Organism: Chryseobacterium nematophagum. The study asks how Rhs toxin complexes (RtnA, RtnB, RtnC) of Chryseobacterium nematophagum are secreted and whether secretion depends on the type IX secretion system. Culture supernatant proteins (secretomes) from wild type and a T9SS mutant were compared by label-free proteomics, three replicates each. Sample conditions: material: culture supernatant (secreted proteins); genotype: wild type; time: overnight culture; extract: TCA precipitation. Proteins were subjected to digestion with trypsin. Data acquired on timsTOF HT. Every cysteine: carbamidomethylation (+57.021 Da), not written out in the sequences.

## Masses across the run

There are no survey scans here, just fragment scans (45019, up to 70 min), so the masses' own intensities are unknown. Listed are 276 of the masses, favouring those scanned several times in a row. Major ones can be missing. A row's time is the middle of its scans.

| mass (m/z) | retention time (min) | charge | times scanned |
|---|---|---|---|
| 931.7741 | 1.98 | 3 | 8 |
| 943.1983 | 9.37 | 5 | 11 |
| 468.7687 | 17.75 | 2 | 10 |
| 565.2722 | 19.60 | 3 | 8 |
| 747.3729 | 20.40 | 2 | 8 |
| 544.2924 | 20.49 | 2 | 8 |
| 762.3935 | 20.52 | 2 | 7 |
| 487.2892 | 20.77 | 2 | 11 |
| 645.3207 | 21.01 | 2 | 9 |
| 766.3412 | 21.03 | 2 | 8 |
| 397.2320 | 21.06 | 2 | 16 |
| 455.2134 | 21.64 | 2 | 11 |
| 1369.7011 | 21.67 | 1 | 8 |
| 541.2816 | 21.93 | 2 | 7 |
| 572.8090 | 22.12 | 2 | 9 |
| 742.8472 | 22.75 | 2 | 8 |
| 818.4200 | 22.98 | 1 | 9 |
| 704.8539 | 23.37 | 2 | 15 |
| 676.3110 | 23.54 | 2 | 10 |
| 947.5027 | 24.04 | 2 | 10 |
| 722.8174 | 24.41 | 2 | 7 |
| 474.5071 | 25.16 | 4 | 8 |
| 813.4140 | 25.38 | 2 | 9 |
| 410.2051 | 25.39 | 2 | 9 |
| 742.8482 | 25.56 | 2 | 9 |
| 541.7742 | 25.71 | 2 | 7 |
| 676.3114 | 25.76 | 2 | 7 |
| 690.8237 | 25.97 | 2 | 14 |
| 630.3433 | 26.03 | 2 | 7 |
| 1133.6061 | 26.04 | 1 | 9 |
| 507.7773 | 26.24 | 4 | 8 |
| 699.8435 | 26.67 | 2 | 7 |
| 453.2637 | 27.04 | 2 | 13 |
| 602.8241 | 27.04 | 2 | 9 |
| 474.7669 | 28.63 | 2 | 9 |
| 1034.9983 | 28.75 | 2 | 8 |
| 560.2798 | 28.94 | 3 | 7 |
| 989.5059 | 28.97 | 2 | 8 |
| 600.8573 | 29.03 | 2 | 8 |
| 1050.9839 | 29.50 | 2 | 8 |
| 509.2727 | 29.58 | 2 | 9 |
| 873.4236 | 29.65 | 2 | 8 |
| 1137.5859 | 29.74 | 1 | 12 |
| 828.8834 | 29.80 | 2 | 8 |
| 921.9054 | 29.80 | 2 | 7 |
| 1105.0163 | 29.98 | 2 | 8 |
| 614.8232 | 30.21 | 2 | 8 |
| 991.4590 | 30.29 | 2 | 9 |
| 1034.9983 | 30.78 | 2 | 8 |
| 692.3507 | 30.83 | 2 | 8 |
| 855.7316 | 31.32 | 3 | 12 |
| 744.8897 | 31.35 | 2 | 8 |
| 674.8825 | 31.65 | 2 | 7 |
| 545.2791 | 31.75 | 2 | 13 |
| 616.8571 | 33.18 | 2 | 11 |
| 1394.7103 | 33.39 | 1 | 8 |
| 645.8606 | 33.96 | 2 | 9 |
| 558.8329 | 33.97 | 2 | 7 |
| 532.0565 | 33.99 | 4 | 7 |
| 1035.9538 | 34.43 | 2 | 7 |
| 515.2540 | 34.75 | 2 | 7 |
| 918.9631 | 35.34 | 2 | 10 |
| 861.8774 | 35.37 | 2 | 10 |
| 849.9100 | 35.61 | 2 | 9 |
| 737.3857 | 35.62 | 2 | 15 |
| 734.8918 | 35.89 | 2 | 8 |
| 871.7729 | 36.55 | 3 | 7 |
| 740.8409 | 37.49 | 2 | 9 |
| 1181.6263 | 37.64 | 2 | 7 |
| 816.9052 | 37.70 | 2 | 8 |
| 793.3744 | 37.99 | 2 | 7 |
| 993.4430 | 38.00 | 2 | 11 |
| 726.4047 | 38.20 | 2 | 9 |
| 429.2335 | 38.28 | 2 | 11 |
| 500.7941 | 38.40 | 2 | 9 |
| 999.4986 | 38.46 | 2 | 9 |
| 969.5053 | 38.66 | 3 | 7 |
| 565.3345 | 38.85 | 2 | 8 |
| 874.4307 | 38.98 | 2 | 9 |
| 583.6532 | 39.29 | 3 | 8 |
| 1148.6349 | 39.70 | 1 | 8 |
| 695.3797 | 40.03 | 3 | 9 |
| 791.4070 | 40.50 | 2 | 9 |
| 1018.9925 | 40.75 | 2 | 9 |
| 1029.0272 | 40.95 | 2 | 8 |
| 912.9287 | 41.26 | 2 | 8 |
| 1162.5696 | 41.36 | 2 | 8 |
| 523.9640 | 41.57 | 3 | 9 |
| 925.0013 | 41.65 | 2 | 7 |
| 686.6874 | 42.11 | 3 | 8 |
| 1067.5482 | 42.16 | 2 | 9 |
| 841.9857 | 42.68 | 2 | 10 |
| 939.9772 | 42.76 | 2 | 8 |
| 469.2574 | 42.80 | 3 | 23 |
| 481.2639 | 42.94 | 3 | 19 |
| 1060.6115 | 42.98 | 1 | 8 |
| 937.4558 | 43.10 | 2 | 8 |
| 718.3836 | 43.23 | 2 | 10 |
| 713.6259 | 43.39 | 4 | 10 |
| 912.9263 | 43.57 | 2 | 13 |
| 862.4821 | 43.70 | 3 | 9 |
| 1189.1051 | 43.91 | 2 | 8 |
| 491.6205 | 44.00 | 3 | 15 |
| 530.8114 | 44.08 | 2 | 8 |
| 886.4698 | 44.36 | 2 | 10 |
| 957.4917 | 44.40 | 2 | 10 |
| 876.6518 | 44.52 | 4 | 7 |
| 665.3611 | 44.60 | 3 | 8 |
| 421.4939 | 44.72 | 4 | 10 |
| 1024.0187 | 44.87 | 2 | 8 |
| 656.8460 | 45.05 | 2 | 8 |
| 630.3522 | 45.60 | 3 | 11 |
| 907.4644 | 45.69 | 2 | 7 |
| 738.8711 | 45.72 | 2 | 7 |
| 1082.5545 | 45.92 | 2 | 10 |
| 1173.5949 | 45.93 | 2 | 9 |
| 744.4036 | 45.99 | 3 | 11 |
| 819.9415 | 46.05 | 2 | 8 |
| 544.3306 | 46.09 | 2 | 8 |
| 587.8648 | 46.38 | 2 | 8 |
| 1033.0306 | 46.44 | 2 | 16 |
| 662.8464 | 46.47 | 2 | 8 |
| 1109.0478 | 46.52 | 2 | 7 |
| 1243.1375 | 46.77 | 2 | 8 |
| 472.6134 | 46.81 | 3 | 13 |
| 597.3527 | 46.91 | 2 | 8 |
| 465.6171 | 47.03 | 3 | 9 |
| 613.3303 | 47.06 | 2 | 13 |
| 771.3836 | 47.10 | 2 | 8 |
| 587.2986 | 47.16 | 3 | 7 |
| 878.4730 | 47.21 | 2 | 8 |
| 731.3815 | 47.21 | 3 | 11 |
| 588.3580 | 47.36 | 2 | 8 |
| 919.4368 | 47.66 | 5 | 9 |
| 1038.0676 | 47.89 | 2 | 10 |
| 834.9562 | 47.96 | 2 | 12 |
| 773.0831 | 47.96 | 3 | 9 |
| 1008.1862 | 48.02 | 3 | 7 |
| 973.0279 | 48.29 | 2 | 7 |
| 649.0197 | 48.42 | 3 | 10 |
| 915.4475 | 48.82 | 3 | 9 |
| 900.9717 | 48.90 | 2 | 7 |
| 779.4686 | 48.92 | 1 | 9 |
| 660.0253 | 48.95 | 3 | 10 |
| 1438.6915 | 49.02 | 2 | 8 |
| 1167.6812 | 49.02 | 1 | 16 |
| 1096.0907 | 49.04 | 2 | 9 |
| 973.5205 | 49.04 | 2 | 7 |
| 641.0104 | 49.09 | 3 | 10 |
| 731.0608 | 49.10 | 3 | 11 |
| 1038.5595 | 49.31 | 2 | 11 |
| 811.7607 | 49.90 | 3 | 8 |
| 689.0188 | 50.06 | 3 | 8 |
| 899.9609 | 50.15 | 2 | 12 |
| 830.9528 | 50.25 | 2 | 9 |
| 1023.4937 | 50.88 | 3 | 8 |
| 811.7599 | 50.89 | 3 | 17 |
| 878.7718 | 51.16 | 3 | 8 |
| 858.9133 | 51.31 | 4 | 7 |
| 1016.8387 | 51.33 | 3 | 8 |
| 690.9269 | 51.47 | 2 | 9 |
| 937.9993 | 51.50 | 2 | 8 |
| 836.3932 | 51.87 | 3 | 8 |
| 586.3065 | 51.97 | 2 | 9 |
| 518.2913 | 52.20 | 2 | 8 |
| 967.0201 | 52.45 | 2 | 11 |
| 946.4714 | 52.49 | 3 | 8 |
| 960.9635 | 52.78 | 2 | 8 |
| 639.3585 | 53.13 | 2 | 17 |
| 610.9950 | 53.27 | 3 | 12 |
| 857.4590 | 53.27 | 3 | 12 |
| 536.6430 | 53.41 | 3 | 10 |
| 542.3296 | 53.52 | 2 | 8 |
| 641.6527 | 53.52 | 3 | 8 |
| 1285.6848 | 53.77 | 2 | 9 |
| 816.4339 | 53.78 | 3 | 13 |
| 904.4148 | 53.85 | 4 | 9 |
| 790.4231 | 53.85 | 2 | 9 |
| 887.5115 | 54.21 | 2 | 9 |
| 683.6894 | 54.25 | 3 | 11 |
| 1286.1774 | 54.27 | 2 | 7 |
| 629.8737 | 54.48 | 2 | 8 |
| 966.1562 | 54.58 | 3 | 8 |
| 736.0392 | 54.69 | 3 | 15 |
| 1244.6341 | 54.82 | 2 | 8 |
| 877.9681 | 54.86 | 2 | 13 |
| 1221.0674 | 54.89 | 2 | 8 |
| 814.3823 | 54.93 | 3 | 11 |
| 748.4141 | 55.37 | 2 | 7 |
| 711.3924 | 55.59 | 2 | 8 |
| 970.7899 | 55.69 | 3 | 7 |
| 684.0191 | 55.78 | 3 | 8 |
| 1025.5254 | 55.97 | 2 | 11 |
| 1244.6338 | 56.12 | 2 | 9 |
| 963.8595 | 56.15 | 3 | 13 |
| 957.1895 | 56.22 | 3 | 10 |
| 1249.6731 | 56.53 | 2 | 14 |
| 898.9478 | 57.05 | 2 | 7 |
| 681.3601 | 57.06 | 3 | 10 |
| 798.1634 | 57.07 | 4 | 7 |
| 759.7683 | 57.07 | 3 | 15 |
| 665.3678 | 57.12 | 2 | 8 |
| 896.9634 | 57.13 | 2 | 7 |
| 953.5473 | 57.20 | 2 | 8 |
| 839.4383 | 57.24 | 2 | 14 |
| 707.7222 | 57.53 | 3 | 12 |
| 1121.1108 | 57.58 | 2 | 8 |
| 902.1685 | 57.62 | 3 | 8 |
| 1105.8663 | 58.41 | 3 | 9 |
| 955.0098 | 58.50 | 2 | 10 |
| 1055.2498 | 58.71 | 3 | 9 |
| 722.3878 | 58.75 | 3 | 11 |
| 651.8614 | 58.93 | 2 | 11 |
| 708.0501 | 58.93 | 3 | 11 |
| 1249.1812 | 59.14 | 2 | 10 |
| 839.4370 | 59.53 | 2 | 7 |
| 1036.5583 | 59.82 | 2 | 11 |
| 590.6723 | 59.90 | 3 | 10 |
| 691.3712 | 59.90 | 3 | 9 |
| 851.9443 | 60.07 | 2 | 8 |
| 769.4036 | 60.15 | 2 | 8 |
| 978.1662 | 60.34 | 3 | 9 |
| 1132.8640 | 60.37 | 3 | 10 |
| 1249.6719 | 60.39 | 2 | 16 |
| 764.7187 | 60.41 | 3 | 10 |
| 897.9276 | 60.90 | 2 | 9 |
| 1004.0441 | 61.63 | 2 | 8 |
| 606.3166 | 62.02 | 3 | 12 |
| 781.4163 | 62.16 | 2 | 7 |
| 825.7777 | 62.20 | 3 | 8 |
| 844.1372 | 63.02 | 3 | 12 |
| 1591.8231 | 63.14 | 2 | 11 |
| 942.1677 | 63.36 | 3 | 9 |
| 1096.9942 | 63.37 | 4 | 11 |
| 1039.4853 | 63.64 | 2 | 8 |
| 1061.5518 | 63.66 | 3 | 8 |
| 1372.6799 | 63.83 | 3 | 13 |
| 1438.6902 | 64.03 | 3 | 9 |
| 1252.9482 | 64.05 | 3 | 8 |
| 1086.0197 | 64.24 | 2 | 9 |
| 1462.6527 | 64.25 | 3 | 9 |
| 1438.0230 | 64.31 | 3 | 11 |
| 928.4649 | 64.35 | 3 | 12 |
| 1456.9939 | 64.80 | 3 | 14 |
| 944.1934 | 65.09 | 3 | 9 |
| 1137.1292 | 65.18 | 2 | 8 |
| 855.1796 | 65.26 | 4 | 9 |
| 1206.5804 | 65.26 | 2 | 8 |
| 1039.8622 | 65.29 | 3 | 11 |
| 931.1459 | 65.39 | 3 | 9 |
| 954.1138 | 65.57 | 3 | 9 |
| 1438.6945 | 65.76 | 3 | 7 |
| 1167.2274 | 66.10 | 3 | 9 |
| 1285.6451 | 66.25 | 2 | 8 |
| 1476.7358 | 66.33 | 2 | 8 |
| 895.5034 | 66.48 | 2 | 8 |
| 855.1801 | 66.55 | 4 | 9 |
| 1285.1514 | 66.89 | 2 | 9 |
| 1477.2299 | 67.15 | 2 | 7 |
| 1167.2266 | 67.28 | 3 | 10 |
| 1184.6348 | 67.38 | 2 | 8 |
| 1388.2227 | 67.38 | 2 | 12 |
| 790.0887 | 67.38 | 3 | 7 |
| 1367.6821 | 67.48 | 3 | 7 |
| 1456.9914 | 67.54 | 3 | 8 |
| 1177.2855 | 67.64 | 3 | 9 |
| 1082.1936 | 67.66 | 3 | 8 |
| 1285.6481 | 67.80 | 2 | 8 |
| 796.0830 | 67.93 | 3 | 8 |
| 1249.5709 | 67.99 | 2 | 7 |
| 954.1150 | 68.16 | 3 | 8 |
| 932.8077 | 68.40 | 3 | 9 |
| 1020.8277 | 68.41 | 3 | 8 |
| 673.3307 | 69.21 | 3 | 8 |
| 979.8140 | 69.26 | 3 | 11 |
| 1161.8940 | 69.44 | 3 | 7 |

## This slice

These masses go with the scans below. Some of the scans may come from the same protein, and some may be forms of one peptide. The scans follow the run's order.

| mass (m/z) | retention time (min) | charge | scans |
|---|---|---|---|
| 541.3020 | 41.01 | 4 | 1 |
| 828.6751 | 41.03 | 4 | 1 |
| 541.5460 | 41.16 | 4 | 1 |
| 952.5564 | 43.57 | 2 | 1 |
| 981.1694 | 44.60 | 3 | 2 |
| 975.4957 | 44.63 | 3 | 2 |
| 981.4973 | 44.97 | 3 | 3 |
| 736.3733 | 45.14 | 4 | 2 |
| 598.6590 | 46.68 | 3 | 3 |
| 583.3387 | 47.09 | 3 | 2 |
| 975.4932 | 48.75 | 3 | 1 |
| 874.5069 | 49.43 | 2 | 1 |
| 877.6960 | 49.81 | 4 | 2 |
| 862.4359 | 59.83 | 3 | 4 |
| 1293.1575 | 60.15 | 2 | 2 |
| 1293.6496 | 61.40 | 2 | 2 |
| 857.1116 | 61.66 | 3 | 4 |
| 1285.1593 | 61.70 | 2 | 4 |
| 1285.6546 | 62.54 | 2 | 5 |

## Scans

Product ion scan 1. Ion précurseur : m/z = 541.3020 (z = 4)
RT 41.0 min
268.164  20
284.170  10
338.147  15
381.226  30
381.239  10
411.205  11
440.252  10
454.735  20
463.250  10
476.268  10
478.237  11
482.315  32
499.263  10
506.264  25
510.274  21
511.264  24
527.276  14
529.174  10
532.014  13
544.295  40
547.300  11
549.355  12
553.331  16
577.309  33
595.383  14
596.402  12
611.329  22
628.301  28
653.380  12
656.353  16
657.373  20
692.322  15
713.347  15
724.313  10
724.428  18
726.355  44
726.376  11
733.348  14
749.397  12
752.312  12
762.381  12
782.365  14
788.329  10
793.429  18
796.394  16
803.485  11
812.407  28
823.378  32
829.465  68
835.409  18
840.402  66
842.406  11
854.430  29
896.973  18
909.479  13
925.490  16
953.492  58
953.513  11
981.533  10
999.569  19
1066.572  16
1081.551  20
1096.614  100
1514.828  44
Fragment annotation: 268.16 = internal-IPG | 284.17 = y2+ | 381.23 = y3+ | 440.25 = internal-PGIAT | 511.26 = internal-LYPH | 544.30 = y4+ | 553.33 = internal-PGIATL | 653.38 = y12-NH3++ | 657.37 = y5+ | 726.36 = b6+ | 812.41 = a7+ | 823.38 = b7-NH3+ | 829.47 = y7+ | 840.40 = b7+ | 896.97 = y16++ | 925.49 = a8+ | 953.49 = b8+ | 981.53 = y9-H2O+ | 999.57 = y9+ | 1066.57 = b9+ | 1096.61 = y10+
Best candidate: VNRQNNNLIPGIATLYPHK
Conf.: firm, 99%

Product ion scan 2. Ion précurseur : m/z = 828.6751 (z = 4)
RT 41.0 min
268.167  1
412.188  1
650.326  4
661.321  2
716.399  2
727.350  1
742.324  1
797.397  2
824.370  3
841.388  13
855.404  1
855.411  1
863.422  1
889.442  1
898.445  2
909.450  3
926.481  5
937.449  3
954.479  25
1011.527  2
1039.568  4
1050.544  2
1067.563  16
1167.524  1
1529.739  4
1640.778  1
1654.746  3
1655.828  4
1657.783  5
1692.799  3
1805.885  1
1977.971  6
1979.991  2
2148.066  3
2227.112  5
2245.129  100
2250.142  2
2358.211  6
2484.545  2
Fragment annotation: 268.17 = internal-IPG | 661.32 = y6+ | 727.35 = b6+ | 824.37 = b7-NH3+ | 841.39 = b7+ | 889.44 = y8+ | 926.48 = a8+ | 937.45 = b8-NH3+ | 954.48 = b8+ | 1039.57 = a9+ | 1050.54 = b9-NH3+ | 1067.56 = b9+ | 1167.52 = y10+ | 1529.74 = y13+ | 1692.80 = y14+ | 1805.89 = y15+ | 1977.97 = y17+ | 2148.07 = y19+ | 2227.11 = y20-H2O+ | 2245.13 = y20+ | 2358.21 = y21+
Best candidate: VNRQ(deam)NNNLIPGIATLYPHKYDIDANNQSK
Conf.: speculative, 25%
Next best: VN(deam)RQNNNLIPGIATLYPHKYDIDANNQSK [speculative, 20%]; VNRQN(deam)NNLIPGIATLYPHKYDIDANNQSK [speculative, 20%]; VNRQNN(deam)NLIPGIATLYPHKYDIDANNQSK [speculative, 15%]
The site of the modification is ambiguous.

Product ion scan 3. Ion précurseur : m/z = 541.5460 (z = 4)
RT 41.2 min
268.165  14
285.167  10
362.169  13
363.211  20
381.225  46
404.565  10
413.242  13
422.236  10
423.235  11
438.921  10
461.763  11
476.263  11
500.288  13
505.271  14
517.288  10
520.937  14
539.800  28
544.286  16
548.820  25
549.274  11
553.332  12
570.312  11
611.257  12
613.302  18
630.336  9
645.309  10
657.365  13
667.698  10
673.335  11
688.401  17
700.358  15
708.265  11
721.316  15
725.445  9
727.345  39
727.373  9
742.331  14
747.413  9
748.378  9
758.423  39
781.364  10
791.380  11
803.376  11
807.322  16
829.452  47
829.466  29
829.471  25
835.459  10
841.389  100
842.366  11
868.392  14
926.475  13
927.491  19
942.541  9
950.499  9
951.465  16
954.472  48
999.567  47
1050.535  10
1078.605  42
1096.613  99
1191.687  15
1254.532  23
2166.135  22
Fragment annotation: 268.17 = internal-IPG | 363.21 = y3-H2O+ | 381.23 = y3+ | 500.29 = y9++ | 539.80 = y10-H2O++ | 544.29 = y4+ | 548.82 = y10++ | 553.33 = internal-PGIATL | 613.30 = b5+ | 657.37 = y5+ | 727.35 = b6+ | 758.42 = y6+ | 829.45 = y7+ | 841.39 = b7+ | 926.48 = a8+ | 942.54 = y8+ | 954.47 = b8+ | 999.57 = y9+ | 1050.54 = b9-NH3+ | 1078.61 = y10-H2O+ | 1096.61 = y10+ | 1191.69 = y11-H2O+
Best candidate: VNRQ(deam)NNNLIPGIATLYPHK
Conf.: speculative, 35%
Next best: VNRQN(deam)NNLIPGIATLYPHK [speculative, 35%]; VN(deam)RQNNNLIPGIATLYPHK [speculative, 25%]
The site of the modification is ambiguous.

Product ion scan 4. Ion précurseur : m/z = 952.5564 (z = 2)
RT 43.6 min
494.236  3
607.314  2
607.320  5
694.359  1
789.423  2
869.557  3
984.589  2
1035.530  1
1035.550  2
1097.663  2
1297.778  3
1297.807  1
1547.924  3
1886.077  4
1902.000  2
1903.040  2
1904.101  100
Fragment annotation: 494.24 = b4+ | 607.32 = b5+ | 694.36 = b6+ | 789.42 = b7-H2O+ | 869.56 = y8+ | 984.59 = y9+ | 1035.55 = b9+ | 1097.66 = y10+ | 1297.78 = y12+ | 1547.92 = y14+ | 1904.10 = parent+
Best candidate: NIQ(deam)HISIIDPTGIVVKR
Conf.: tentative, 50%
Next best: N(deam)IQHISIIDPTGIVVKR [tentative, 40%]
The site of the modification is ambiguous.

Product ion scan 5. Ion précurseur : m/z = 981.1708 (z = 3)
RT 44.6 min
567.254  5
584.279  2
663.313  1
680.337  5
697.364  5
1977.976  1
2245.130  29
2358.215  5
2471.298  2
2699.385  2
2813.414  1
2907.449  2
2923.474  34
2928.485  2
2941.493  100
Fragment annotation: 567.25 = b5-NH3+ | 584.28 = b5+ | 680.34 = b6-NH3+ | 697.36 = b6+ | 1977.98 = y17+ | 2245.13 = y20+ | 2358.22 = y21+ | 2471.30 = y22+ | 2699.39 = y24+ | 2813.41 = y25+ | 2941.49 = parent+
Best candidate: QNNNLIPGIATLYPHKYDIDANNQSK
Conf.: tentative, 60%

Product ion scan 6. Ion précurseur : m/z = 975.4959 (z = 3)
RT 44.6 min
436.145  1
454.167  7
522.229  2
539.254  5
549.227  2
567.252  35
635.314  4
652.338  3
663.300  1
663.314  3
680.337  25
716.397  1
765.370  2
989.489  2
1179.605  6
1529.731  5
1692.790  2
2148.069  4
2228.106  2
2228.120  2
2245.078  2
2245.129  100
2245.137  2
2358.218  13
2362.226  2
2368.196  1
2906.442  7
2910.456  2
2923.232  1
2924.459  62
Fragment annotation: 454.17 = b4+ | 539.25 = a5+ | 567.25 = b5+ | 652.34 = a6+ | 663.31 = b6-NH3+ | 680.34 = b6+ | 765.37 = y13++ | 989.49 = y17++ | 1179.61 = y21++ | 1529.73 = y13+ | 1692.79 = y14+ | 2148.07 = y19+ | 2228.11 = y20-NH3+ | 2245.13 = y20+ | 2358.22 = y21+ | 2924.46 = parent+
Best candidate: (pyro)-QNNNLIPGIATLYPHKYDIDANNQSK
Conf.: good, 90%

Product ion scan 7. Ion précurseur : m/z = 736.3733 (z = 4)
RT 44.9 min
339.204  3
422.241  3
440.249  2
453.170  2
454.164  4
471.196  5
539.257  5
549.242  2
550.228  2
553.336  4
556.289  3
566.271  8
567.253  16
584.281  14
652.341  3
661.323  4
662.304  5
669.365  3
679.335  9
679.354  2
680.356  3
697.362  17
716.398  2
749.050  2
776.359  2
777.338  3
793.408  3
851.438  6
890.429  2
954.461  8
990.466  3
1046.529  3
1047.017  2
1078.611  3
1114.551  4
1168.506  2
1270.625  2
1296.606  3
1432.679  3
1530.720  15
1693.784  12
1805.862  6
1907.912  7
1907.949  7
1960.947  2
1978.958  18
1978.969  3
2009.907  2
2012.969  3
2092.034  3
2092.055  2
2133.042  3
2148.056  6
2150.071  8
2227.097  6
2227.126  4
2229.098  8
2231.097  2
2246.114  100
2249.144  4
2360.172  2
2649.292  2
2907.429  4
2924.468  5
Fragment annotation: 339.20 = internal-PGIA | 440.25 = internal-PGIAT | 454.16 = b4-NH3+ | 471.20 = b4+ | 553.34 = internal-PGIATL | 556.29 = a5+ | 566.27 = b5-H2O+ | 567.25 = b5-NH3+ | 584.28 = b5+ | 662.30 = y6+ | 669.37 = a6+ | 679.35 = b6-H2O+ | 697.36 = b6+ | 777.34 = y7+ | 851.44 = b8+ | 890.43 = y8+ | 954.46 = y16++ | 1046.53 = y18++ | 1114.55 = y20-H2O++ | 1168.51 = y10+ | 1296.61 = y11+ | 1530.72 = y13+ | 1693.78 = y14+ | 1907.91 = y16+ | 1960.95 = y17-H2O+ | 1978.96 = y17+ | 2092.03 = y18+ | 2229.10 = y20-NH3+ | 2246.11 = y20+
Best candidate: QNNNLIPGIATLYPHKYDIDANNQ(deam)SK
Conf.: tentative, 40%
Next best: QNNNLIPGIATLYPHKYDIDANN(deam)QSK [speculative, 30%]; QNNNLIPGIATLYPHKYDIDAN(deam)NQSK [speculative, 30%]
The site of the modification is ambiguous.

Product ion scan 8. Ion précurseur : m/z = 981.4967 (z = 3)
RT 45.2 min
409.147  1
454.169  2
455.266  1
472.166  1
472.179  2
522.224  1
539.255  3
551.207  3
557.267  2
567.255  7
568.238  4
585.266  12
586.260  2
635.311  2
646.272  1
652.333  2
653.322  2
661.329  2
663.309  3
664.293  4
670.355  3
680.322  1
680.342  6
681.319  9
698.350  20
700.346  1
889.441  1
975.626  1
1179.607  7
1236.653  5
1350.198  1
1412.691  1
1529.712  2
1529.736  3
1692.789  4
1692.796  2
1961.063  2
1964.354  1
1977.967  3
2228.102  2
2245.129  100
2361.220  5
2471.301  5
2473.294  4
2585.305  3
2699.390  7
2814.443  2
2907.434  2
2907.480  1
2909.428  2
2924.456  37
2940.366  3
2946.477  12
Fragment annotation: 454.17 = b4-H2O+ | 455.27 = internal-NNLI | 472.18 = b4+ | 557.27 = a5+ | 567.26 = b5-H2O+ | 568.24 = b5-NH3+ | 585.27 = b5+ | 661.33 = y6+ | 670.36 = a6+ | 680.34 = b6-H2O+ | 681.32 = b6-NH3+ | 698.35 = b6+ | 889.44 = y8+ | 1179.61 = y21++ | 1350.20 = y24++ | 1529.74 = y13+ | 1692.80 = y14+ | 1977.97 = y17+ | 2228.10 = y20-NH3+ | 2245.13 = y20+ | 2471.30 = y22+ | 2699.39 = y24+ | 2814.44 = y25+
Best candidate: QN(deam)NNLIPGIATLYPHKYDIDANNQSK
Conf.: tentative, 45%
Next best: Q(deam)NNNLIPGIATLYPHKYDIDANNQSK [speculative, 35%]; QNN(deam)NLIPGIATLYPHKYDIDANNQSK [speculative, 5%]; QNNN(deam)LIPGIATLYPHKYDIDANNQSK [speculative, 5%]
The site of the modification is ambiguous.

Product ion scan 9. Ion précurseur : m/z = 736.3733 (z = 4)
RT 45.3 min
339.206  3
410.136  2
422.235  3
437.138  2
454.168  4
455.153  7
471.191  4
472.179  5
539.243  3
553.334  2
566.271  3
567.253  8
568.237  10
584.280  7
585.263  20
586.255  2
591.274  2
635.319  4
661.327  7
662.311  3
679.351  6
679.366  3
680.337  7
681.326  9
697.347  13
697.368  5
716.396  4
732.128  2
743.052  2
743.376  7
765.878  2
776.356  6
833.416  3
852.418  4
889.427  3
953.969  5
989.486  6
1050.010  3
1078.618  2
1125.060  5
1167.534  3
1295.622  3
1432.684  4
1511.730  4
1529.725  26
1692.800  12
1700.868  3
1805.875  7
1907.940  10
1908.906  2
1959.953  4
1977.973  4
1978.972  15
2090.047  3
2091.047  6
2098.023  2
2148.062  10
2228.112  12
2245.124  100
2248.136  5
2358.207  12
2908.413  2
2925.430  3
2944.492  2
Fragment annotation: 454.17 = b4-H2O+ | 455.15 = b4-NH3+ | 472.18 = b4+ | 553.33 = internal-PGIATL | 567.25 = b5-H2O+ | 568.24 = b5-NH3+ | 585.26 = b5+ | 661.33 = y6+ | 680.34 = b6-H2O+ | 681.33 = b6-NH3+ | 776.36 = y7+ | 852.42 = b8+ | 953.97 = y16++ | 989.49 = y17++ | 1167.53 = y10+ | 1295.62 = y11+ | 1432.68 = y12+ | 1511.73 = y13-H2O+ | 1529.73 = y13+ | 1692.80 = y14+ | 1805.88 = y15+ | 1959.95 = y17-H2O+ | 1977.97 = y17+ | 2091.05 = y18+ | 2148.06 = y19+ | 2228.11 = y20-NH3+ | 2245.12 = y20+ | 2358.21 = y21+
Best candidate: QNN(deam)NLIPGIATLYPHKYDIDANNQSK
Conf.: speculative, 30%
Next best: QN(deam)NNLIPGIATLYPHKYDIDANNQSK [speculative, 30%]; QNNN(deam)LIPGIATLYPHKYDIDANNQSK [speculative, 25%]; Q(deam)NNNLIPGIATLYPHKYDIDANNQSK [speculative, 10%]
The site of the modification is ambiguous.

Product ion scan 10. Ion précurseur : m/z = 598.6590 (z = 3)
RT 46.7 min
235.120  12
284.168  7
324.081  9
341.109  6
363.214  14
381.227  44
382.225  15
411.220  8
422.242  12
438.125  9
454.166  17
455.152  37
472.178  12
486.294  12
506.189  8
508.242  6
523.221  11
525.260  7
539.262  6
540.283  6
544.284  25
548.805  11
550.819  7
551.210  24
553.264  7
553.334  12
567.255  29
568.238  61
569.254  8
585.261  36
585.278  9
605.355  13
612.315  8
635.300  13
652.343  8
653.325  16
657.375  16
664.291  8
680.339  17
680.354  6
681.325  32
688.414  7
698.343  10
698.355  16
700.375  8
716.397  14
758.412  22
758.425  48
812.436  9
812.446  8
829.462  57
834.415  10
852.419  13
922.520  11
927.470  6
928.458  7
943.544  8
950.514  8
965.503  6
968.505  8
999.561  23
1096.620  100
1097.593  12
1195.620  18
Compared with scan 1, the neutral mass is about 368.22 Da lighter. Shared peaks include that scan's y2+, y3+, y4+, y5+, y7+, y9+ and y10+. Shifted by that mass: that scan's b7+ to 472.18 (b4+ here), b8+ to 585.26 (b5+ here), b9+ to 698.34 (b6+ here).
Fragment annotation: 235.12 = internal-PH | 284.17 = y2+ | 341.11 = b3-NH3+ | 363.21 = y3-H2O+ | 381.23 = y3+ | 454.17 = b4-H2O+ | 455.15 = b4-NH3+ | 472.18 = b4+ | 544.28 = y4+ | 548.81 = y10++ | 553.33 = internal-PGIATL | 567.26 = b5-H2O+ | 568.24 = b5-NH3+ | 585.26 = b5+ | 605.36 = y11++ | 657.38 = y5+ | 680.34 = b6-H2O+ | 681.33 = b6-NH3+ | 698.34 = b6+ | 758.43 = y6+ | 812.44 = y7-NH3+ | 829.46 = y7+ | 834.42 = b8-H2O+ | 852.42 = b8+ | 965.50 = b9+ | 999.56 = y9+ | 1096.62 = y10+
Best candidate: QN(deam)NNLIPGIATLYPHK
Conf.: tentative, 55%
Next best: QNN(deam)NLIPGIATLYPHK [speculative, 35%]
The site of the modification is ambiguous.

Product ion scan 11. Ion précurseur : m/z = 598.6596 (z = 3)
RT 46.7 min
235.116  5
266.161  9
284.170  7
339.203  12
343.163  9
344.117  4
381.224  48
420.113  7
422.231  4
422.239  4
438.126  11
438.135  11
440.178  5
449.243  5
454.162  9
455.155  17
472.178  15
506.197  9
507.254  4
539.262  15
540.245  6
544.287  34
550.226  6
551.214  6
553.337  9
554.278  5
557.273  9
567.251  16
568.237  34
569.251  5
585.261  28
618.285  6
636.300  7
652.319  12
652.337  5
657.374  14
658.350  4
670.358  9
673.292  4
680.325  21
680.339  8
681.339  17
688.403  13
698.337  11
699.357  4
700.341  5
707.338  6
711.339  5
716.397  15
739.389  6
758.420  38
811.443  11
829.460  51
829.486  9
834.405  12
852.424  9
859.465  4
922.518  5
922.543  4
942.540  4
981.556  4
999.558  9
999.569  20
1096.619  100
Fragment annotation: 266.16 = y2-H2O+ | 284.17 = y2+ | 339.20 = internal-PGIA | 344.12 = internal-N(deam)NN | 381.22 = y3+ | 454.16 = b4-H2O+ | 455.16 = b4-NH3+ | 472.18 = b4+ | 544.29 = y4+ | 553.34 = internal-PGIATL | 567.25 = b5-H2O+ | 568.24 = b5-NH3+ | 585.26 = b5+ | 657.37 = y5+ | 680.34 = b6-H2O+ | 698.34 = b6+ | 758.42 = y6+ | 811.44 = y7-H2O+ | 829.46 = y7+ | 834.41 = b8-H2O+ | 852.42 = b8+ | 942.54 = y8+ | 981.56 = y9-H2O+ | 999.56 = y9+ | 1096.62 = y10+
Best candidate: QN(deam)NNLIPGIATLYPHK
Conf.: speculative, 35%
Next best: QNN(deam)NLIPGIATLYPHK [speculative, 25%]; QNNN(deam)LIPGIATLYPHK [speculative, 20%]; Q(deam)NNNLIPGIATLYPHK [speculative, 15%]
The site of the modification is ambiguous.

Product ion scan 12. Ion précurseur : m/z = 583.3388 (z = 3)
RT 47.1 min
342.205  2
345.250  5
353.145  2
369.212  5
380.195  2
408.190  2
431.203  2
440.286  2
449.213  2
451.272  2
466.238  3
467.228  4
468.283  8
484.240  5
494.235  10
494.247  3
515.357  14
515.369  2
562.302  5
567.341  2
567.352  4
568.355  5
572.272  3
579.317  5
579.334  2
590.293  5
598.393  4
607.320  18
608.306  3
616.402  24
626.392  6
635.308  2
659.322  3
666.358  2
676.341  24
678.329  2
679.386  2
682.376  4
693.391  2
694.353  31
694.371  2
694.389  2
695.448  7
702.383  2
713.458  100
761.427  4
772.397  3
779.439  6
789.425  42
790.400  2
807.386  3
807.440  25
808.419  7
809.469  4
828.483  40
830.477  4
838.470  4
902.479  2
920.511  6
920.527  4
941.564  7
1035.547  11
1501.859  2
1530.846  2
Fragment annotation: 342.21 = internal-IID | 345.25 = y3+ | 369.21 = internal-PTGI | 466.24 = a4+ | 468.28 = internal-PTGIV | 494.24 = b4+ | 515.36 = y5+ | 567.35 = internal-PTGIVV | 590.29 = b5-NH3+ | 598.39 = y6-H2O+ | 607.32 = b5+ | 616.40 = y6+ | 666.36 = a6+ | 676.34 = b6-H2O+ | 694.35 = b6+ | 695.45 = y7-H2O+ | 702.38 = b13++ | 713.46 = y7+ | 779.44 = a7+ | 789.43 = b7-H2O+ | 790.40 = b7-NH3+ | 807.44 = b7+ | 828.48 = y8+ | 920.53 = b8+ | 941.56 = y9+ | 1035.55 = b9+ | 1501.86 = y14-H2O+
Best candidate: N(deam)IQHISIIDPTGIVVK
Conf.: tentative, 60%
Next best: NIQ(deam)HISIIDPTGIVVK [speculative, 35%]
The site of the modification is ambiguous.

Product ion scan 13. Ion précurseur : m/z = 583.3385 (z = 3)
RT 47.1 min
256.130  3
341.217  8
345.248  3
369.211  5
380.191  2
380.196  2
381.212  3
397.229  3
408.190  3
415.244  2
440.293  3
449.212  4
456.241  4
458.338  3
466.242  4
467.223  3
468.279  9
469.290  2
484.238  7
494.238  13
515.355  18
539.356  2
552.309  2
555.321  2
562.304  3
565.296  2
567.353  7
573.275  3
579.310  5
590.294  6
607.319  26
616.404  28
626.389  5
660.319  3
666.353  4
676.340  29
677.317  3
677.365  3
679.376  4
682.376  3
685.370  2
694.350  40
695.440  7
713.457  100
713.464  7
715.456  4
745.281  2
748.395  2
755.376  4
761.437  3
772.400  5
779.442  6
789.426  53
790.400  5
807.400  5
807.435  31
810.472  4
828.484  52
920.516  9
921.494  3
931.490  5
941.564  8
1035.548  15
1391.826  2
Fragment annotation: 256.13 = internal-PTG | 345.25 = y3+ | 369.21 = internal-PTGI | 380.19 = internal-IQ(deam)H | 458.34 = y4+ | 466.24 = a4+ | 467.22 = internal-Q(deam)HIS | 468.28 = internal-PTGIV | 494.24 = b4+ | 515.36 = y5+ | 567.35 = internal-PTGIVV | 590.29 = b5-NH3+ | 607.32 = b5+ | 616.40 = y6+ | 666.35 = a6+ | 676.34 = b6-H2O+ | 677.32 = b6-NH3+ | 694.35 = b6+ | 695.44 = y7-H2O+ | 713.46 = y7+ | 779.44 = a7+ | 789.43 = b7-H2O+ | 790.40 = b7-NH3+ | 807.44 = b7+ | 810.47 = y8-H2O+ | 828.48 = y8+ | 920.52 = b8+ | 941.56 = y9+ | 1035.55 = b9+ | 1391.83 = y13+
Best candidate: NIQ(deam)HISIIDPTGIVVK
Conf.: tentative, 60%
Next best: N(deam)IQHISIIDPTGIVVK [speculative, 35%]
The site of the modification is ambiguous.

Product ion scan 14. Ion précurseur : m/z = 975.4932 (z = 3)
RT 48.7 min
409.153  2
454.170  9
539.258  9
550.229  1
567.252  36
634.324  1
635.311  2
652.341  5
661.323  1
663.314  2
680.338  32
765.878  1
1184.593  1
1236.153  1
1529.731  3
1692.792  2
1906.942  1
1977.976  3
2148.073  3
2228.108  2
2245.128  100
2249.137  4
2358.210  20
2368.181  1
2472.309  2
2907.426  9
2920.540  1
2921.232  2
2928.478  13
The same precursor as scan 6, but 4 min later. Shared peaks include that scan's b4+, b5+, b6+, y13+, y14+, y19+, y20+ and y21+.
Fragment annotation: 454.17 = b4+ | 539.26 = a5+ | 550.23 = b5-NH3+ | 567.25 = b5+ | 652.34 = a6+ | 661.32 = y6+ | 663.31 = b6-NH3+ | 680.34 = b6+ | 1236.15 = y22++ | 1529.73 = y13+ | 1692.79 = y14+ | 1906.94 = y16+ | 1977.98 = y17+ | 2148.07 = y19+ | 2228.11 = y20-NH3+ | 2245.13 = y20+ | 2358.21 = y21+
Best candidate: (pyro)-QNNNLIPGIATLYPHKYDIDANNQSK
Conf.: good, 90%

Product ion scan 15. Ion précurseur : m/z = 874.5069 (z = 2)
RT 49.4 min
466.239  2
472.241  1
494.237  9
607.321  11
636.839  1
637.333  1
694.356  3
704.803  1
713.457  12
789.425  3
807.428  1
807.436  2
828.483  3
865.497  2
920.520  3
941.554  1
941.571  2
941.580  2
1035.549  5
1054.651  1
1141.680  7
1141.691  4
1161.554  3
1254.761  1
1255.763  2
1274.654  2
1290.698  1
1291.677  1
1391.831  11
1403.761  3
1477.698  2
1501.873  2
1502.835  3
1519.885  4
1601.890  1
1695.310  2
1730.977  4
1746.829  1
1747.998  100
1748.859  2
Fragment annotation: 466.24 = a4+ | 494.24 = b4+ | 607.32 = b5+ | 636.84 = b12-H2O++ | 637.33 = b12-NH3++ | 694.36 = b6+ | 713.46 = y7+ | 789.43 = b7-H2O+ | 807.44 = b7+ | 828.48 = y8+ | 865.50 = parent-H2O++ | 920.52 = b8+ | 941.57 = y9+ | 1035.55 = b9+ | 1054.65 = y10+ | 1141.68 = y11+ | 1254.76 = y12+ | 1255.76 = y12+ isotope | 1391.83 = y13+ | 1403.76 = b13+ | 1501.87 = y14-H2O+ | 1502.84 = b14+ | 1519.89 = y14+ | 1601.89 = b15+ | 1748.00 = parent+
Best candidate: N(deam)IQHISIIDPTGIVVK
Conf.: good, 85%
Next best: NIQ(deam)HISIIDPTGIVVK [speculative, 10%]
The site of the modification is ambiguous.

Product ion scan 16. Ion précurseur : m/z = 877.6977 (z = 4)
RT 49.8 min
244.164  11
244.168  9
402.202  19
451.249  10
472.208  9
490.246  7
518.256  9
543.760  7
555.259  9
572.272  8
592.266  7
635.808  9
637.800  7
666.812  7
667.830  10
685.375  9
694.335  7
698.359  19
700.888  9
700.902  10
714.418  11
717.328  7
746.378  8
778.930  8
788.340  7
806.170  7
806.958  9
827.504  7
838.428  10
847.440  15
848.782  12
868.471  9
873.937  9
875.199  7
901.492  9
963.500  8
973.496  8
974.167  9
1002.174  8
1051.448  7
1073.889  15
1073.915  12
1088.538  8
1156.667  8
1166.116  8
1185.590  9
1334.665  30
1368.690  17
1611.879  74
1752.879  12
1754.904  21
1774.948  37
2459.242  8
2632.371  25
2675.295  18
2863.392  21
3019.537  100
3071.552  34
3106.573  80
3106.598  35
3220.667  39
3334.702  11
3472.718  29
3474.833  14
Fragment annotation: 244.16 = y2+ | 402.20 = b4+ | 472.21 = b5-NH3+ | 572.27 = b6-H2O+ | 700.89 = y12++ | 714.42 = y6+ | 788.34 = b8-H2O+ | 827.50 = y7+ | 848.78 = y22+++ | 973.50 = y26+++ | 1051.45 = b11+ | 1073.89 = y29+++ | 1156.67 = y10+ | 1611.88 = y14+ | 1774.95 = y15+ | 3019.54 = y27+ | 3106.57 = y28+
Best candidate: SSNLSTSEASSKPENTIYPNPFTDILNIKDPK
Conf.: good, 90%

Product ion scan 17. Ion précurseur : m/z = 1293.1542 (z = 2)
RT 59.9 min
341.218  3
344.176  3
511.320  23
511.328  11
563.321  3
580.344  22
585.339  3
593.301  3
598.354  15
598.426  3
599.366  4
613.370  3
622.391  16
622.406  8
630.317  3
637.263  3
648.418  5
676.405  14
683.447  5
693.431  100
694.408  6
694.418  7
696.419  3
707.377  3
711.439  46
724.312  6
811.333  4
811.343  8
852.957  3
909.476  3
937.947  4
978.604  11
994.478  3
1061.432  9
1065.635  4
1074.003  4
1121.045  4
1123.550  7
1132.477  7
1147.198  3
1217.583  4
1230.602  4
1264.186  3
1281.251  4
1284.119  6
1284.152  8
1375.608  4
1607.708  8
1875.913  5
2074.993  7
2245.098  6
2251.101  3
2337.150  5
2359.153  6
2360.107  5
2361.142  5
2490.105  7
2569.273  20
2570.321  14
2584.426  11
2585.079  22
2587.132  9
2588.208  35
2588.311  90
Fragment annotation: 341.22 = b3+ | 511.32 = b5+ | 580.34 = b6-H2O+ | 598.35 = b6+ | 637.26 = y5+ | 683.45 = a7+ | 693.43 = b7-H2O+ | 694.42 = b7-NH3+ | 711.44 = b7+ | 724.31 = y6+ | 811.33 = y7+ | 937.95 = y17++ | 978.60 = b10+ | 994.48 = y18++ | 1061.43 = y9+ | 1065.64 = b11+ | 1132.48 = y10+ | 1284.15 = parent-H2O++ | 1607.71 = y14+ | 2074.99 = y19+ | 2245.10 = y21+ | 2359.15 = y22+
Best candidate: IINVASIPGLSFQLASYSSNNSM(ox)R
Conf.: firm, 99%

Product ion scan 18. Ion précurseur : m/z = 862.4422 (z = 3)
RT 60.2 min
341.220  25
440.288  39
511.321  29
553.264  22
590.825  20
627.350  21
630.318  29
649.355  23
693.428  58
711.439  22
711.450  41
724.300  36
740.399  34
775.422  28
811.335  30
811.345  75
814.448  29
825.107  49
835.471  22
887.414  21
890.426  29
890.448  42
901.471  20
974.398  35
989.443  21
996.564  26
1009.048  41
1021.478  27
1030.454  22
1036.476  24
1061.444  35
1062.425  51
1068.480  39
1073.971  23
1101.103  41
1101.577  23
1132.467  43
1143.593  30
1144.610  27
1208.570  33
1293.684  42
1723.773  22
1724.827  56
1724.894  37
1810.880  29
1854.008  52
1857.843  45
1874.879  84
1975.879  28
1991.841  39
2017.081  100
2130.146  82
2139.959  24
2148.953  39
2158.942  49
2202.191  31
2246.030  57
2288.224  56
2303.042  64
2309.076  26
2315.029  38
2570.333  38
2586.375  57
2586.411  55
Same neutral mass as scan 17, in a different charge state and at about the same time. Recurring here: that scan's b3+, b5+, b7+, y6+, y7+, y9+ and y10+.
Fragment annotation: 341.22 = b3+ | 440.29 = b4+ | 511.32 = b5+ | 693.43 = b7-H2O+ | 711.44 = b7+ | 724.30 = y6+ | 811.34 = y7+ | 974.40 = y8+ | 1061.44 = y9+ | 1132.47 = y10+ | 1810.88 = y17-CH4SO+ | 1857.84 = y17-NH3+ | 1874.88 = y17+
Best candidate: IINVASIPGLSFQLASYSSNNSM(ox)R
Conf.: good, 90%

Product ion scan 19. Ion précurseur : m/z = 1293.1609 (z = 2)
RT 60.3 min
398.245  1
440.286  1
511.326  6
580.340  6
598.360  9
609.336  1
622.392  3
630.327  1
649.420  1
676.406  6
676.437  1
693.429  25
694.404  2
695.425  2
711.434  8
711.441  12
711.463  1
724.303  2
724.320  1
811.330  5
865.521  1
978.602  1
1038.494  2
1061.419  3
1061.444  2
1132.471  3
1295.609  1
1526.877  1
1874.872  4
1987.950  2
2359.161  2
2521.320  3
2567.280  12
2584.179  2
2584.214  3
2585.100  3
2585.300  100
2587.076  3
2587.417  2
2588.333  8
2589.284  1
Same neutral mass as scan 18, at another charge and at about the same time. Recurring here: scan 18's b4+, b5+, b7+, y6+, y7+, y10+ and y17+.
Fragment annotation: 440.29 = b4+ | 511.33 = b5+ | 580.34 = b6-H2O+ | 598.36 = b6+ | 630.33 = internal-PGLSFQ | 693.43 = b7-H2O+ | 694.40 = b7-NH3+ | 711.44 = b7+ | 724.30 = y6+ | 811.33 = y7+ | 865.52 = b9+ | 978.60 = b10+ | 1061.42 = y9+ | 1132.47 = y10+ | 1874.87 = y17+ | 1987.95 = y18+ | 2359.16 = y22+ | 2585.30 = parent+
Best candidate: IINVASIPGLSFQLASYSSNNSM(ox)R
Conf.: good, 90%

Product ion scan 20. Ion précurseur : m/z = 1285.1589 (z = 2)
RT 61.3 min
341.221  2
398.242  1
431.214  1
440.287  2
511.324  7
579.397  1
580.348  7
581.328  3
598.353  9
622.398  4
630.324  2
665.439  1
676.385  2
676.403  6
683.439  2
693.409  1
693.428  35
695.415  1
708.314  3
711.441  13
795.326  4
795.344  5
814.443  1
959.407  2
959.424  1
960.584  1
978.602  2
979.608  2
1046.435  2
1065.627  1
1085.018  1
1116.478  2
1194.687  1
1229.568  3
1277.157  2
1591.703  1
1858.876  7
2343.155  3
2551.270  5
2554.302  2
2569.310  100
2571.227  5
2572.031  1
Against scan 17, this peptide measures about 15.99 Da lighter. The peaks in common include that scan's b3+, b5+, b6+, b7+, b10+ and b11+. Shifted by that mass: scan 17's y6+ to 708.31, y7+ to 795.34, y10+ to 1116.48, y14+ to 1591.70, y22+ to 2343.16.
Fragment annotation: 341.22 = b3+ | 398.24 = internal-INVA | 440.29 = b4+ | 511.32 = b5+ | 580.35 = b6-H2O+ | 581.33 = b6-NH3+ | 598.35 = b6+ | 630.32 = internal-PGLSFQ | 693.43 = b7-H2O+ | 708.31 = y6+ | 711.44 = b7+ | 795.34 = y7+ | 960.58 = b10-H2O+ | 978.60 = b10+ | 979.61 = b10+ isotope | 1065.63 = b11+ | 1116.48 = y10+ | 1194.69 = b12-H2O+ | 1229.57 = y11+ | 1591.70 = y14+ | 1858.88 = y17+ | 2343.16 = y22+ | 2569.31 = parent+
Best candidate: IINVASIPGLSFQLASYSSNNSMR
Conf.: firm, 99%

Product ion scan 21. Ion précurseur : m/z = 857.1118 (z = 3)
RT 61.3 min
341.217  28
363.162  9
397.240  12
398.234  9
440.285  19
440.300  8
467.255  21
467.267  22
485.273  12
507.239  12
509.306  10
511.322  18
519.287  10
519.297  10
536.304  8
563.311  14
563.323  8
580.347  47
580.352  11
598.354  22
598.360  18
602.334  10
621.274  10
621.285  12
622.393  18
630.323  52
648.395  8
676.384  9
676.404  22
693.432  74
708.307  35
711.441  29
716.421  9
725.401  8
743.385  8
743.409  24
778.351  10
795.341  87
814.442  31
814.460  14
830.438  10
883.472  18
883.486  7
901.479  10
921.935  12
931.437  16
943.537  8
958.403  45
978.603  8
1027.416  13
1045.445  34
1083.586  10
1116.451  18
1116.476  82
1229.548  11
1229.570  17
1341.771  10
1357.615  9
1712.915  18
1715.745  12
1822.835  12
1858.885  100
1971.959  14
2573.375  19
The same neutral mass as scan 20, at another charge and at about the same time. The peaks in common include scan 20's b6+, b7+, b10+, y6+, y7+, y10+, y11+ and y17+.
Fragment annotation: 341.22 = b3+ | 440.29 = b4+ | 507.24 = y4+ | 511.32 = b5+ | 580.35 = b6-H2O+ | 598.35 = b6+ | 621.27 = y5+ | 630.32 = internal-PGLSFQ | 693.43 = b7-H2O+ | 708.31 = y6+ | 711.44 = b7+ | 795.34 = y7+ | 958.40 = y8+ | 978.60 = b10+ | 1027.42 = y9-H2O+ | 1045.45 = y9+ | 1116.48 = y10+ | 1229.55 = y11+ | 1357.62 = y12+ | 1858.89 = y17+ | 1971.96 = y18+
Best candidate: IINVASIPGLSFQLASYSSNNSMR
Conf.: firm, 99%

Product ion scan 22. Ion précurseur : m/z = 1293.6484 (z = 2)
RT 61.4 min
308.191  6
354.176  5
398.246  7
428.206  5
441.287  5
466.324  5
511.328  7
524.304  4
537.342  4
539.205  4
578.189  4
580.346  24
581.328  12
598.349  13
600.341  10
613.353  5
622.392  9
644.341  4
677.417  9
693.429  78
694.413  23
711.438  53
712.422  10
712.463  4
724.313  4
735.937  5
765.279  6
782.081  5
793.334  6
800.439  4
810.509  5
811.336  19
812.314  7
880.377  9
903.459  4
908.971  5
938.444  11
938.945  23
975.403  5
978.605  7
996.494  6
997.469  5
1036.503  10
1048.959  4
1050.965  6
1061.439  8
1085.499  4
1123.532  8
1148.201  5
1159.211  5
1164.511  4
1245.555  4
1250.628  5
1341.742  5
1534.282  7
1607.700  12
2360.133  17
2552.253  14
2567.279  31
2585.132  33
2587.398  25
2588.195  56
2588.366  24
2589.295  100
Compared with scan 19, the neutral mass is about 0.97 Da heavier. Recurring here: that scan's b5+, b6+, b7+, b10+, y6+, y7+ and y9+. Moved by the same mass: that scan's y22+ to 2360.13.
Fragment annotation: 511.33 = b5+ | 580.35 = b6-H2O+ | 581.33 = b6-NH3+ | 598.35 = b6+ | 693.43 = b7-H2O+ | 694.41 = b7-NH3+ | 711.44 = b7+ | 724.31 = y6+ | 793.33 = y7-H2O+ | 811.34 = y7+ | 938.44 = y17++ | 938.95 = y17++ isotope | 978.61 = b10+ | 1061.44 = y9+ | 1123.53 = y21++ | 1245.56 = y11+ | 1341.74 = b13+ | 2360.13 = y22+
Best candidate: IINVASIPGLSFQ(deam)LASYSSNNSM(ox)R
Conf.: fair, 75%
Next best: IINVASIPGLSFQLASYSSNNSM(ox)R with an M+1 precursor [speculative, 5%]
The 1 Da shift has two readings: isotope or deamidation.

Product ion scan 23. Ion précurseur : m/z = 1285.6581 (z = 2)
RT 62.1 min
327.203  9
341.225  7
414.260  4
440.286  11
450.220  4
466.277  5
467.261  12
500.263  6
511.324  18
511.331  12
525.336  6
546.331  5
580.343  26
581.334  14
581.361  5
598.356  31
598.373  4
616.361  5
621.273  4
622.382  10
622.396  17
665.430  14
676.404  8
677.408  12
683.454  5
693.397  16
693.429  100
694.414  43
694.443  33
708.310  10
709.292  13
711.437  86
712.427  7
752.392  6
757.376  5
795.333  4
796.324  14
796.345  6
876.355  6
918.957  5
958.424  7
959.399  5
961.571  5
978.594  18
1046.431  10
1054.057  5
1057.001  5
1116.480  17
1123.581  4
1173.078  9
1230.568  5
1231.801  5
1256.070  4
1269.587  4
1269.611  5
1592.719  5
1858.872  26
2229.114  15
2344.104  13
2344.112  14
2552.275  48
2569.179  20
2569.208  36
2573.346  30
Fragment annotation: 327.20 = internal-INV | 341.23 = b3+ | 440.29 = b4+ | 511.32 = b5+ | 580.34 = b6-H2O+ | 581.33 = b6-NH3+ | 598.36 = b6+ | 621.27 = y5+ | 693.43 = b7-H2O+ | 694.41 = b7-NH3+ | 708.31 = y6+ | 711.44 = b7+ | 795.33 = y7+ | 958.42 = y8+ | 961.57 = b10-NH3+ | 978.59 = b10+ | 1057.00 = y20-NH3++ | 1116.48 = y10+ | 1858.87 = y17+ | 2229.11 = y21+
Best candidate: IINVASIPGLSFQLASYSSNNSMR with an M+1 precursor
Conf.: good, 85%

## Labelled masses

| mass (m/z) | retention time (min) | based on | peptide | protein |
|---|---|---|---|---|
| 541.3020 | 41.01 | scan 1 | VNRQNNNLIPGIATLYPHK | T9SS C-terminal target domain-containing protein (A0A3M7LEM2) |
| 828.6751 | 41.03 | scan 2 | VNRQ(deam)NNNLIPGIATLYPHKYDIDANNQSK (site uncertain) | T9SS C-terminal target domain-containing protein (A0A3M7LEM2) |
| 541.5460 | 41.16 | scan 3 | VNRQ(deam)NNNLIPGIATLYPHK (site uncertain) | T9SS C-terminal target domain-containing protein (A0A3M7LEM2) |
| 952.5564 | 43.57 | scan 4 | NIQ(deam)HISIIDPTGIVVKR (site uncertain) | T9SS C-terminal target domain-containing protein (A0A3M7LEM2) |
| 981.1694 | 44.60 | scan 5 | QNNNLIPGIATLYPHKYDIDANNQSK (uncertain) | T9SS C-terminal target domain-containing protein (A0A3M7LEM2), if the peptide is right |
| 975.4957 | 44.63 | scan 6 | (pyro)-QNNNLIPGIATLYPHKYDIDANNQSK | T9SS C-terminal target domain-containing protein (A0A3M7LEM2) |
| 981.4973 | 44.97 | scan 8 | QN(deam)NNLIPGIATLYPHKYDIDANNQSK (site uncertain) | T9SS C-terminal target domain-containing protein (A0A3M7LEM2) |
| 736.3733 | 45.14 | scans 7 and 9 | QNNNLIPGIATLYPHKYDIDANNQ(deam)SK (site uncertain) | T9SS C-terminal target domain-containing protein (A0A3M7LEM2) |
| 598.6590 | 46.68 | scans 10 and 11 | QN(deam)NNLIPGIATLYPHK (site uncertain) | T9SS C-terminal target domain-containing protein (A0A3M7LEM2) |
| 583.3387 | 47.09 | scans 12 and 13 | N(deam)IQHISIIDPTGIVVK (site uncertain) | T9SS C-terminal target domain-containing protein (A0A3M7LEM2) |
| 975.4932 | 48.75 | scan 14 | (pyro)-QNNNLIPGIATLYPHKYDIDANNQSK | T9SS C-terminal target domain-containing protein (A0A3M7LEM2) |
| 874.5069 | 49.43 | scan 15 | N(deam)IQHISIIDPTGIVVK (site uncertain) | T9SS C-terminal target domain-containing protein (A0A3M7LEM2) |
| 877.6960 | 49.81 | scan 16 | SSNLSTSEASSKPENTIYPNPFTDILNIKDPK | T9SS C-terminal target domain-containing protein (A0A3M7LEM2) |
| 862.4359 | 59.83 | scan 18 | IINVASIPGLSFQLASYSSNNSM(ox)R | T9SS C-terminal target domain-containing protein (A0A3M7LEM2) |
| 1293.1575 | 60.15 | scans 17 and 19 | IINVASIPGLSFQLASYSSNNSM(ox)R | T9SS C-terminal target domain-containing protein (A0A3M7LEM2) |
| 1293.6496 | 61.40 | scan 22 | IINVASIPGLSFQ(deam)LASYSSNNSM(ox)R (uncertain) | T9SS C-terminal target domain-containing protein (A0A3M7LEM2), if the peptide is right |
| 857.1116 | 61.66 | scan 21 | IINVASIPGLSFQLASYSSNNSMR | T9SS C-terminal target domain-containing protein (A0A3M7LEM2) |
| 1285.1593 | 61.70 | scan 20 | IINVASIPGLSFQLASYSSNNSMR | T9SS C-terminal target domain-containing protein (A0A3M7LEM2) |
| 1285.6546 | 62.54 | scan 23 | IINVASIPGLSFQLASYSSNNSMR with an M+1 precursor | T9SS C-terminal target domain-containing protein (A0A3M7LEM2) |

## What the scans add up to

- Scans 1, 2, 3, 4, 6, 7, 8, 9, 10, 11, 12, 13, 14, 15, 16, 17, 18, 19, 20, 21 and 23: 8 peptides of T9SS C-terminal target domain-containing protein (D1632_04235, A0A3M7LEM2). These scans cover residues 88-111, 183-211 and 237-285 of its 322 residues. Scans 5 and 22 may belong here too.